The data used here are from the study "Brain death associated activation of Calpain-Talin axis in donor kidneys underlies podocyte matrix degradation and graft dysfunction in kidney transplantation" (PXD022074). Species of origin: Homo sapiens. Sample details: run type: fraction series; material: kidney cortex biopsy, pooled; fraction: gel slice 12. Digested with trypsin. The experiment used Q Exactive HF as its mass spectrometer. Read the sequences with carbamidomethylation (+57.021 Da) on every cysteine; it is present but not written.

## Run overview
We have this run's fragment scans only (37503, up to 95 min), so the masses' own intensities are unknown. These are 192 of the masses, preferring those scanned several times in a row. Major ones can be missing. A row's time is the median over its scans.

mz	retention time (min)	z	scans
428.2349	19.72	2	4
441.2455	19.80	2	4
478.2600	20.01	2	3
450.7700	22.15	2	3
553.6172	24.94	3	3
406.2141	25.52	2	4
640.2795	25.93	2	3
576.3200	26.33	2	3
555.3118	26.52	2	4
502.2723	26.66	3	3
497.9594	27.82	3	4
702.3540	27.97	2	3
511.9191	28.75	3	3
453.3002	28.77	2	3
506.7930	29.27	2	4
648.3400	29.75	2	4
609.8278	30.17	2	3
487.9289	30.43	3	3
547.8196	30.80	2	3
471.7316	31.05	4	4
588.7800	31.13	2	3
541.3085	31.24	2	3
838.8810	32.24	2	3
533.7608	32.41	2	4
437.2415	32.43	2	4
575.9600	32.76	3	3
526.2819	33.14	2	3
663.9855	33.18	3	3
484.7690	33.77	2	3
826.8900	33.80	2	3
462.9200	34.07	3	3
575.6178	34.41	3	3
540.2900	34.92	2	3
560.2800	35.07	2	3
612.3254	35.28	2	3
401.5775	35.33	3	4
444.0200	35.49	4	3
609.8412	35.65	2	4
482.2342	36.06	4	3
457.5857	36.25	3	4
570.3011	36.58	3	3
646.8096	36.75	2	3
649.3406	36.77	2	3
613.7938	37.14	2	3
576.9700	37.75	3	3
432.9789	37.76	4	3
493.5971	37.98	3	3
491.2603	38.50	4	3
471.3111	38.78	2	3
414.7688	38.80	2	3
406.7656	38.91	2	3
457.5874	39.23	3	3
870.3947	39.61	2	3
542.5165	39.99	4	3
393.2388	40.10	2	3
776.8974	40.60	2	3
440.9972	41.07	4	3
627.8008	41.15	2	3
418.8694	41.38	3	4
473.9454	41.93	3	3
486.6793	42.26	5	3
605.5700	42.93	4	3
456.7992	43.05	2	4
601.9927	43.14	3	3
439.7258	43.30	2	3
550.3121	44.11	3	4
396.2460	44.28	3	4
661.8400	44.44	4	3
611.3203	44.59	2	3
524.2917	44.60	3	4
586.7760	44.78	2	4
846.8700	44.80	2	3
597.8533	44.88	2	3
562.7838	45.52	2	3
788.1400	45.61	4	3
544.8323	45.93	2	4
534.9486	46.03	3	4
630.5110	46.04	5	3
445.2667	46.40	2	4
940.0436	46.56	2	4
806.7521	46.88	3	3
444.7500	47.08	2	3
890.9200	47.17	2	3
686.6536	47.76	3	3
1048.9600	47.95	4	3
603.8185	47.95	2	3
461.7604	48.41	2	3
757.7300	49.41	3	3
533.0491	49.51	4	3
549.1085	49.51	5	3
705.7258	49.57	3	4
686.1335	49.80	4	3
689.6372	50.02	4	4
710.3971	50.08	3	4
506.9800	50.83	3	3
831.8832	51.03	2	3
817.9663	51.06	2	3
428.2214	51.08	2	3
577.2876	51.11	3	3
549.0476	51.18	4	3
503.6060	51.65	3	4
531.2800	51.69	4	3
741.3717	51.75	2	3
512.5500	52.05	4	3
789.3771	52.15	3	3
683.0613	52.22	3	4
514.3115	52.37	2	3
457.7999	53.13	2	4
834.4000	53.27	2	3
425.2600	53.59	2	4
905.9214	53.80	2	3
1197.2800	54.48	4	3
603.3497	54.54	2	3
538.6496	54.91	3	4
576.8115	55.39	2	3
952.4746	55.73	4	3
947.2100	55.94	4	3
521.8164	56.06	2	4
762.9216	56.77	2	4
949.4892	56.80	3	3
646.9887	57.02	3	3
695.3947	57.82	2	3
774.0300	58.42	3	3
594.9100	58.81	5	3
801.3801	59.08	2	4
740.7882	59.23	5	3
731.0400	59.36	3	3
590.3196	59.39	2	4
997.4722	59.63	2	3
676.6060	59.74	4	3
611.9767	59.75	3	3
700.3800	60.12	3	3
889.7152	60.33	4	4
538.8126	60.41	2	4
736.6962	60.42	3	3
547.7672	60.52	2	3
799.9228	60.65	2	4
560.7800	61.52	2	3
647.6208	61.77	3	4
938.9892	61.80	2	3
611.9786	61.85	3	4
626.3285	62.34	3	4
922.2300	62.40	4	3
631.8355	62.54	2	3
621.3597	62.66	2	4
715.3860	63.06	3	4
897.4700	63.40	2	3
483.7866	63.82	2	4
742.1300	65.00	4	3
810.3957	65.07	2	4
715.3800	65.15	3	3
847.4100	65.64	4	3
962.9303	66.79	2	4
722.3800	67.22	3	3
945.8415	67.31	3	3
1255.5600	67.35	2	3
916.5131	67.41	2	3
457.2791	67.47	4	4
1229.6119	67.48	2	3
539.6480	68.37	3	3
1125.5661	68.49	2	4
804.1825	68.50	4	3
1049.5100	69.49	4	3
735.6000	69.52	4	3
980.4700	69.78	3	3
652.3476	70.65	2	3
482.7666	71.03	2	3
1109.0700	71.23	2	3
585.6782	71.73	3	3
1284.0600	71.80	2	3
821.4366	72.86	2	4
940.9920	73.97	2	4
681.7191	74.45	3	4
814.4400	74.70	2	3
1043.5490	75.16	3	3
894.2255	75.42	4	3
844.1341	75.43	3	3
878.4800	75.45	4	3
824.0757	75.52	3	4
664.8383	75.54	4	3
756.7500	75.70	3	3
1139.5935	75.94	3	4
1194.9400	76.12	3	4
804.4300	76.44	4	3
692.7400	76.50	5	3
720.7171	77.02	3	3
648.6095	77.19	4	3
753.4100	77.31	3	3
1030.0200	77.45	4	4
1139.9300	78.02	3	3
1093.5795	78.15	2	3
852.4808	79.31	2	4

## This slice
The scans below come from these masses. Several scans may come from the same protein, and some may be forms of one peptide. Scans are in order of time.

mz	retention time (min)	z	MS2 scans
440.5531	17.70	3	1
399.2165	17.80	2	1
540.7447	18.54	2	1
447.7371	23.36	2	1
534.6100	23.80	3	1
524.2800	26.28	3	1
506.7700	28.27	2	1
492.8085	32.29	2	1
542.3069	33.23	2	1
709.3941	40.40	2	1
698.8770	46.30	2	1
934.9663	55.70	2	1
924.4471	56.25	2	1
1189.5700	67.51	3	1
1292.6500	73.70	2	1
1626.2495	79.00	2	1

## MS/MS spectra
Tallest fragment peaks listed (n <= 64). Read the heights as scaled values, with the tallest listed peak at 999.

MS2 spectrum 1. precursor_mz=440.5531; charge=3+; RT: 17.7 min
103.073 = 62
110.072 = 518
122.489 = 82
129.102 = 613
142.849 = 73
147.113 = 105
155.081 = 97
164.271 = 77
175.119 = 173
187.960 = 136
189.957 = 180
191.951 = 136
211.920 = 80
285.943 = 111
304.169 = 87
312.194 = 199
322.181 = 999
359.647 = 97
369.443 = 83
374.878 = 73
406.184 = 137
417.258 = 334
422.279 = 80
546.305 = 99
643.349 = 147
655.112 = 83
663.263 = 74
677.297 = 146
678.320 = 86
Best candidate: [Gln->pyro-Glu]-QAGGHKDPEKNR, probability 90%
Interpreted peaks: 110.072 imm(H) | 155.081 a2 | 175.119 y1 | 322.181 y5++ | 417.258 y3 | 546.305 y4 | 643.349 y5 | 677.297 b7

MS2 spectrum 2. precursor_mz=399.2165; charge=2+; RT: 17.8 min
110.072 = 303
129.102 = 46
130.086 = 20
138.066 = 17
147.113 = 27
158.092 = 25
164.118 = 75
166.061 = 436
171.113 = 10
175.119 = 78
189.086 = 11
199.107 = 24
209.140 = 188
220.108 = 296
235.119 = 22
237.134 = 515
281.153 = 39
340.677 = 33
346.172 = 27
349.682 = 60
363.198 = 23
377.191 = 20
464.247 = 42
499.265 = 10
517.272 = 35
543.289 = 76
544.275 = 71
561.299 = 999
Best candidate: VHPTSTR, probability 99%
Interpreted peaks: 110.072 imm(H) | 158.092 y1-NH3 | 171.113 internal PT-CO | 175.119 y1 | 189.086 internal TS | 199.107 internal PT | 209.140 a2 | 235.119 internal HP | 237.134 b2 | 281.153 y5++ | 340.677 y6-H2O++ | 346.172 y3-NH3 | 349.682 y6++ | 363.198 y3 | 464.247 y4 | 543.289 y5-H2O | 544.275 y5-NH3 | 561.299 y5

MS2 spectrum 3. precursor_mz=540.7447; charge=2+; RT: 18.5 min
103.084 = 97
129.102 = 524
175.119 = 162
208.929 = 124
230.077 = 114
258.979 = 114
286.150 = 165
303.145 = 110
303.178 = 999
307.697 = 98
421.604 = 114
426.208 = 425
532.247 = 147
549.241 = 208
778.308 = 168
Best candidate: NDYRNDQR, probability 98%
Interpreted peaks: 175.119 y1 | 230.077 b2 | 286.150 y2-NH3 | 303.178 y2 | 426.208 y6++ | 532.247 y4 | 549.241 b4 | 778.308 b6

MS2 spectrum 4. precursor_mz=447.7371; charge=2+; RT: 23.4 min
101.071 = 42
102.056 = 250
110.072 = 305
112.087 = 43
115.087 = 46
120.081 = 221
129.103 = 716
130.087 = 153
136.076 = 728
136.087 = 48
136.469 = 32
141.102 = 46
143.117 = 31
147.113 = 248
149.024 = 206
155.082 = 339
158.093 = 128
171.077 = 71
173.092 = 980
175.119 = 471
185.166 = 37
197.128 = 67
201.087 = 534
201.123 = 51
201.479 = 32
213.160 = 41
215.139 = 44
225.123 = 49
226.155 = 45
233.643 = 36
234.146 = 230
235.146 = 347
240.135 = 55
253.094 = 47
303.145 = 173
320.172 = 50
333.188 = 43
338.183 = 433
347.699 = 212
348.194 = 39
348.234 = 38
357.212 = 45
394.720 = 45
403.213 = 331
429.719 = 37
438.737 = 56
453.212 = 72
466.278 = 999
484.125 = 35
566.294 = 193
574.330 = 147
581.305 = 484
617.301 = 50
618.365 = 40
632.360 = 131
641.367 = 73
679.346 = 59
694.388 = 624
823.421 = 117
Best candidate: AELDYRK, probability 98%
Interpreted peaks: 102.056 imm(E) | 112.087 imm(R-NH3) | 129.103 y1-H2O | 130.087 y1-NH3 | 136.076 imm(Y) | 147.113 y1 | 173.092 a2 | 201.087 b2 | 320.172 internal YR | 347.699 y5++ | 403.213 y6-H2O++ | 438.737 parent-H2O++ | 466.278 y3 | 581.305 y4 | 694.388 y5

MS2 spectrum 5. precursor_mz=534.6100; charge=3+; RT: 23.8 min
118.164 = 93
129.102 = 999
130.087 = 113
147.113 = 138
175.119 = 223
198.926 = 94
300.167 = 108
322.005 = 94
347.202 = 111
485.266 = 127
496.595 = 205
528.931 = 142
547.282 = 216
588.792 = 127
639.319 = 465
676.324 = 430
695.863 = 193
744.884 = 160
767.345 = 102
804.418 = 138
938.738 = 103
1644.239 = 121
Best candidate: NPLTKEDKEAETAR, probability 99%
Interpreted peaks: 175.119 y1 | 347.202 y3 | 496.595 y13+++ | 528.931 parent-NH3+++ | 547.282 y5 | 588.792 y10++ | 639.319 y11++ | 676.324 y6 | 695.863 y12++ | 804.418 y7

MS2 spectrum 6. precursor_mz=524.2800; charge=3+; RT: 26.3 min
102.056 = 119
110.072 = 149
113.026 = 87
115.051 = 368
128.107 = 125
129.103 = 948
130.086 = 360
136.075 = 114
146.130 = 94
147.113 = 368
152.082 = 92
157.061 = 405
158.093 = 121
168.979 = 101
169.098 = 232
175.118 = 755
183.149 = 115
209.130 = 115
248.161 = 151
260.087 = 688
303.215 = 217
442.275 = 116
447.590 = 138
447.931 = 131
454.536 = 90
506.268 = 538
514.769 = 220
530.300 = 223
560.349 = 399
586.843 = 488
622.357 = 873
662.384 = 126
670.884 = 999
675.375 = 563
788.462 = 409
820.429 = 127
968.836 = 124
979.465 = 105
Best candidate: GGDPALIRETQEKR via the M+1 peak, probability 99%
Interpreted peaks: 102.056 imm(E) | 115.051 b2 | 158.093 y1-NH3 | 175.118 y1 | 303.215 y2 | 530.300 y8++ | 586.843 y9++ | 622.357 y10++ | 662.384 y11-NH3++ | 670.884 y11++

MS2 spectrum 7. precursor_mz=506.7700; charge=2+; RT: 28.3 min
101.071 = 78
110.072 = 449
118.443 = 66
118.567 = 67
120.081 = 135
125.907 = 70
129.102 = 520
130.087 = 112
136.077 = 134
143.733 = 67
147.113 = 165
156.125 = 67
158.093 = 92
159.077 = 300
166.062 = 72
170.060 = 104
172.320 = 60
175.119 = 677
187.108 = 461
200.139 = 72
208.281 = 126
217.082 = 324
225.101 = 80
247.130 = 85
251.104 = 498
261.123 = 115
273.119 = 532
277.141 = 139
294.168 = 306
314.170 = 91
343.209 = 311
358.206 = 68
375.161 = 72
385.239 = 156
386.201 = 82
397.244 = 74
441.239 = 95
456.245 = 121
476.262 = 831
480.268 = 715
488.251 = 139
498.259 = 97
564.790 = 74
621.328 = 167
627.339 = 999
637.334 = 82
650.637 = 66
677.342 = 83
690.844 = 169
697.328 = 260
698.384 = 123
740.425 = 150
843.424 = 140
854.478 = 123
Best candidate: TGNLFHRPA, probability 99%
Interpreted peaks: 110.072 imm(H) | 120.081 imm(F) | 159.077 b2 | 187.108 y2 | 273.119 b3 | 294.168 internal HR | 314.170 y5++ | 343.209 y3 | 358.206 a4 | 386.201 b4 | 441.239 internal FHR | 456.245 y8++ | 480.268 y4 | 498.259 parent-NH3++ | 627.339 y5 | 740.425 y6

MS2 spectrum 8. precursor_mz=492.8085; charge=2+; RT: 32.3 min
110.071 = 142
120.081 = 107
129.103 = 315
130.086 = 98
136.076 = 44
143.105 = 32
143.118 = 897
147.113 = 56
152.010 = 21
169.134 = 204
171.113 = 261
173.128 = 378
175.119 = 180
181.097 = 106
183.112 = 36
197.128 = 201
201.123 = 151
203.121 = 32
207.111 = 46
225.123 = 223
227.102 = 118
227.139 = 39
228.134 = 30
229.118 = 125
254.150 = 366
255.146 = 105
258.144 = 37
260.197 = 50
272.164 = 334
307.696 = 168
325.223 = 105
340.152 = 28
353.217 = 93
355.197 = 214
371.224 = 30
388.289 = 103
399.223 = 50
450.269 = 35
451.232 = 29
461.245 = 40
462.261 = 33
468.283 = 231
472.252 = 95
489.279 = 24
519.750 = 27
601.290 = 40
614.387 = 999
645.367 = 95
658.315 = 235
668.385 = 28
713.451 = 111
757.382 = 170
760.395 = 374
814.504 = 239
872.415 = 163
Best candidate: GITVPEKLK, probability 99%
Interpreted peaks: 129.103 y1-H2O | 130.086 y1-NH3 | 143.118 a2 | 147.113 y1 | 169.134 internal VP-CO | 171.113 b2 | 173.128 internal TV-CO | 183.112 internal TV-H2O | 197.128 internal VP | 201.123 internal TV | 227.102 internal PE | 254.150 b3-H2O | 258.144 internal EK | 260.197 y2 | 272.164 b3 | 307.696 y5++ | 353.217 b4-H2O | 355.197 internal PEK | 371.224 b4 | 388.289 y3 | 450.269 b5-H2O | 468.283 b5 | 614.387 y5 | 713.451 y6 | 814.504 y7

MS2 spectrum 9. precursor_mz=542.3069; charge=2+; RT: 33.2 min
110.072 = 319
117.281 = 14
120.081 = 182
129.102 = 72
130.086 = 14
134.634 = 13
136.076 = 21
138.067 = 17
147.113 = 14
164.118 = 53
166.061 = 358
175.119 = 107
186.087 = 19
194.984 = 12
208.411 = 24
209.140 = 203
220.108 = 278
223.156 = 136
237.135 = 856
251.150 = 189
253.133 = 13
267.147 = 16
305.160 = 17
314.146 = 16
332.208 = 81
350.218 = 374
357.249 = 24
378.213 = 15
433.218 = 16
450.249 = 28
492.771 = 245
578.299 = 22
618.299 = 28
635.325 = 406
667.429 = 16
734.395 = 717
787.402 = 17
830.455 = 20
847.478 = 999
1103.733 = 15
Best candidate: VHLVGQGAFR, probability 99%
Interpreted peaks: 110.072 imm(H) | 120.081 imm(F) | 175.119 y1 | 186.087 internal GQ | 209.140 a2 | 223.156 internal HL-CO | 237.135 b2 | 251.150 internal HL | 305.160 y2-NH3 | 314.146 internal GQGA | 332.208 b3-H2O | 350.218 b3 | 433.218 y4-NH3 | 450.249 y4 | 492.771 y9++ | 578.299 y5 | 618.299 y6-NH3 | 635.325 y6 | 734.395 y7 | 830.455 y8-NH3 | 847.478 y8

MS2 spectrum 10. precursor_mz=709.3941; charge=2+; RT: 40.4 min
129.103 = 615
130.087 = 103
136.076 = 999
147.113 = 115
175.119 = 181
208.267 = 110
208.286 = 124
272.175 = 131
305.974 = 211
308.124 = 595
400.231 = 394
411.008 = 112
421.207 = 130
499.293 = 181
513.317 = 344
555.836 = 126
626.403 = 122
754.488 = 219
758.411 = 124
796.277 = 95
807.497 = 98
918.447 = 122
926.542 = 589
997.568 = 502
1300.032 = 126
Best candidate: SGYLAGDKLLPQR, probability 99%
Interpreted peaks: 136.076 imm(Y) | 175.119 y1 | 308.124 b3 | 400.231 y3 | 421.207 b4 | 499.293 y9++ | 513.317 y4 | 555.836 y10++ | 626.403 y5 | 754.488 y6 | 926.542 y8

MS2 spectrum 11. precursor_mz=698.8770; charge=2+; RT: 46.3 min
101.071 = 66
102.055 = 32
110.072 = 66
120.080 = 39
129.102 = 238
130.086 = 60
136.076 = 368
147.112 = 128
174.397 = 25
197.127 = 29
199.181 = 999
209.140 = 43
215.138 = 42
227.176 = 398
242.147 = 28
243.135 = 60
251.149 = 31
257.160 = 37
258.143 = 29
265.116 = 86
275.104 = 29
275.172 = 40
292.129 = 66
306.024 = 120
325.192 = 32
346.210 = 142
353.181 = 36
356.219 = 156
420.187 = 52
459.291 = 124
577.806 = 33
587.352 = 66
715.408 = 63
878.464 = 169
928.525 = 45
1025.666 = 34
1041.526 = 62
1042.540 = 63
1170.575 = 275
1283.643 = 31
Best candidate: LIEYYQQLAQK, probability 99%
Interpreted peaks: 101.071 imm(Q) | 102.055 imm(E) | 129.102 y1-H2O | 130.086 y1-NH3 | 136.076 imm(Y) | 147.112 y1 | 199.181 a2 | 215.138 internal IE-CO | 227.176 b2 | 243.135 internal IE | 257.160 y2-H2O | 258.143 y2-NH3 | 275.172 y2 | 292.129 internal YQ | 346.210 y3 | 356.219 b3 | 420.187 internal YQQ | 459.291 y4 | 587.352 y5 | 715.408 y6 | 878.464 y7 | 1041.526 y8 | 1170.575 y9 | 1283.643 y10

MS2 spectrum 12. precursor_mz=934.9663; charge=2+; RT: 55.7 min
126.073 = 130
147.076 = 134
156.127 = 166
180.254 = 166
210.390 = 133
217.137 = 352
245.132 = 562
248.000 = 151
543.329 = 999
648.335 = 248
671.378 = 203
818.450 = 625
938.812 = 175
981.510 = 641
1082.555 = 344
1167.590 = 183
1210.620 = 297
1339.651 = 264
Best candidate: LMVDAEQTYFQPAISR, probability 99%
Interpreted peaks: 217.137 a2 | 245.132 b2 | 543.329 y5 | 671.378 y6 | 818.450 y7 | 981.510 y8 | 1082.555 y9 | 1210.620 y10 | 1339.651 y11

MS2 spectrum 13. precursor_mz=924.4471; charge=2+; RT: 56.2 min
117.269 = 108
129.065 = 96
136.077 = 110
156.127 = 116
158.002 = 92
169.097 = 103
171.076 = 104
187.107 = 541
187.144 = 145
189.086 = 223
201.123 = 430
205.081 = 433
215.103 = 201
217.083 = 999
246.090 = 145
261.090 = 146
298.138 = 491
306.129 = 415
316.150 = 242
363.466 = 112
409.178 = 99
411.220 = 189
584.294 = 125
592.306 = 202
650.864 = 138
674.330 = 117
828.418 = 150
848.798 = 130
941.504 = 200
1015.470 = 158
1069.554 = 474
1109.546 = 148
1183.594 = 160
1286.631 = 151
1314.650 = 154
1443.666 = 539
Best candidate: DVTLENRLQNMEVTDA, probability 99%
Interpreted peaks: 187.107 a2 | 189.086 internal TD-CO | 201.123 internal VT | 205.081 y2 | 215.103 b2 | 217.083 internal TD | 246.090 internal NM | 261.090 internal ME | 298.138 b3-H2O | 306.129 y3 | 316.150 b3 | 411.220 b4-H2O | 592.306 b10++ | 828.418 b7 | 941.504 b8 | 1069.554 b9 | 1183.594 b10 | 1314.650 b11 | 1443.666 b12

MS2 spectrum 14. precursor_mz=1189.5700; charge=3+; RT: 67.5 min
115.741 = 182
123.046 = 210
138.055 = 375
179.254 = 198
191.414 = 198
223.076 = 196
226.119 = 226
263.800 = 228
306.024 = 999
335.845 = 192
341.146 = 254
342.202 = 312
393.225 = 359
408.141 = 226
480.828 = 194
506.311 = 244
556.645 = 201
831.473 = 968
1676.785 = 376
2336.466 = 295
Best candidate: ELVLAGKDAAAEYDELAEPQDFQDDPDIIAFR via the M+2 peak, probability 60%
Interpreted peaks: 341.146 internal PQD | 342.202 b3 | 393.225 y3 | 408.141 internal EYD | 506.311 y4 | 831.473 y7 | 1676.785 y14

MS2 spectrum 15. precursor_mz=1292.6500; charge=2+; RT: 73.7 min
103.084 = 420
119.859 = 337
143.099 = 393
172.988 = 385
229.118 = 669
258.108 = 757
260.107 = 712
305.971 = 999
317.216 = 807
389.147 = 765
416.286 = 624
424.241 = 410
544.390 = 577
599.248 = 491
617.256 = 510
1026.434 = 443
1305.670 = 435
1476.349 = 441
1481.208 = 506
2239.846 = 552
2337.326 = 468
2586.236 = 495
Best candidate: EVMQEVAQLSQFDEELYKVIGK via the M+1 peak, probability 40%; EVMQEVAQ[Deamidated]LSQFDEELYKVIGK, probability 10%; EVMQEVAQLSQ[Deamidated]FDEELYKVIGK, probability 10%
Deamidation and a 13C precursor both add about 1 Da.
Interpreted peaks (first sequence): 229.118 b2 | 317.216 y3 | 389.147 internal MQE | 416.286 y4 | 544.390 y5 | 599.248 b5-H2O | 617.256 b5

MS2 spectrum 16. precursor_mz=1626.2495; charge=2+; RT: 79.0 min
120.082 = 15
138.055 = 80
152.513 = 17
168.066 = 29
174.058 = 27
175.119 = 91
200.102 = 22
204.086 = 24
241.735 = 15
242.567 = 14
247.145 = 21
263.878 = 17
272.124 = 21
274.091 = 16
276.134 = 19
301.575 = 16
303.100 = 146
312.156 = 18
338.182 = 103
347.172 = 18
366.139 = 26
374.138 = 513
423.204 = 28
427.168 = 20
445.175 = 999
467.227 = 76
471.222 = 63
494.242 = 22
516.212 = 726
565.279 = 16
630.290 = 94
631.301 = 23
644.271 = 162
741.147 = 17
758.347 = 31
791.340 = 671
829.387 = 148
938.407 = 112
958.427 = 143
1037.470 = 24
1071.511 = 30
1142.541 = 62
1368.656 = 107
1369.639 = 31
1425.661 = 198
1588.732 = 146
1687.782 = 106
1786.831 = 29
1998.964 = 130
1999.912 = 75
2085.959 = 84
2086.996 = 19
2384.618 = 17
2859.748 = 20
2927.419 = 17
Best candidate: [Acetyl]-MEAAAQFFVESPDVVYGPEAIEAQYEYR, probability 99%
Interpreted peaks: 120.082 imm(F) | 174.058 b1 | 175.119 y1 | 200.102 internal AQ | 247.145 internal FV | 272.124 internal EAA | 276.134 internal QF | 303.100 b2 | 312.156 internal PDV | 338.182 y2 | 347.172 internal AQF | 374.138 b3 | 423.204 internal QFF | 427.168 b4-H2O | 445.175 b4 | 467.227 y3 | 494.242 internal AQFF | 516.212 b5 | 630.290 y4 | 644.271 b6 | 758.347 y5 | 791.340 b7 | 829.387 y6 | 938.407 b8 | 958.427 y7 | 1037.470 b9 | 1071.511 y8 | 1142.541 y9 | 1368.656 y11 | 1425.661 y12 | 1588.732 y13 | 1687.782 y14 | 1998.964 y17 | 2085.959 y18

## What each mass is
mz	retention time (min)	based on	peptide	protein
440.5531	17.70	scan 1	[Gln->pyro-Glu]-QAGGHKDPEKNR	TBCE
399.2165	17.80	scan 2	VHPTSTR	ISYNA1
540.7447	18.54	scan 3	NDYRNDQR	TAF15
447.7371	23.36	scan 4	AELDYRK	TBCE
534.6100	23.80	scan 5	NPLTKEDKEAETAR	TBCE
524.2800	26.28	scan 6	GGDPALIRETQEKR via the M+1 peak	SARS1
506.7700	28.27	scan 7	TGNLFHRPA	PRODH
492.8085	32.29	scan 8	GITVPEKLK	SARS1
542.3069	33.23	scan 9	VHLVGQGAFR	GHDC
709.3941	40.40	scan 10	SGYLAGDKLLPQR	MSN
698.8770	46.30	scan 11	LIEYYQQLAQK	DCTN4
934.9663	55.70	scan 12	LMVDAEQTYFQPAISR	PRODH
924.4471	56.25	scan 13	DVTLENRLQNMEVTDA	SARS1
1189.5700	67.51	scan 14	ELVLAGKDAAAEYDELAEPQDFQDDPDIIAFR via the M+2 peak (uncertain)	DCTN4, if the peptide is right
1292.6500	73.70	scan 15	EVMQEVAQLSQFDEELYKVIGK via the M+1 peak (only a guess)	SARS1, if the peptide is right
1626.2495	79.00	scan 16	[Acetyl]-MEAAAQFFVESPDVVYGPEAIEAQYEYR	ISYNA1

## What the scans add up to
- Scans 1, 4 and 5: 3 peptides of Tubulin-specific chaperone E (TBCE, Q15813). These scans cover residues 342-355, 381-387 and 395-406 of its 527 residues.
- Scans 2 and 16: 2 peptides of Inositol-3-phosphate synthase 1 (ISYNA1, Q9NPH2). These scans cover residues 1-28 and 41-47 of its 558 residues.
- Scans 6, 8 and 13: 3 peptides of Serine--tRNA ligase, cytoplasmic (SARS1, P49591). These scans cover residues 13-26, 449-457 and 499-514 of its 514 residues. Scan 15 may belong here too.
- Scans 7 and 12: 2 peptides of Proline dehydrogenase 1, mitochondrial (PRODH, O43272). These scans cover residues 377-392 and 592-600 of its 600 residues.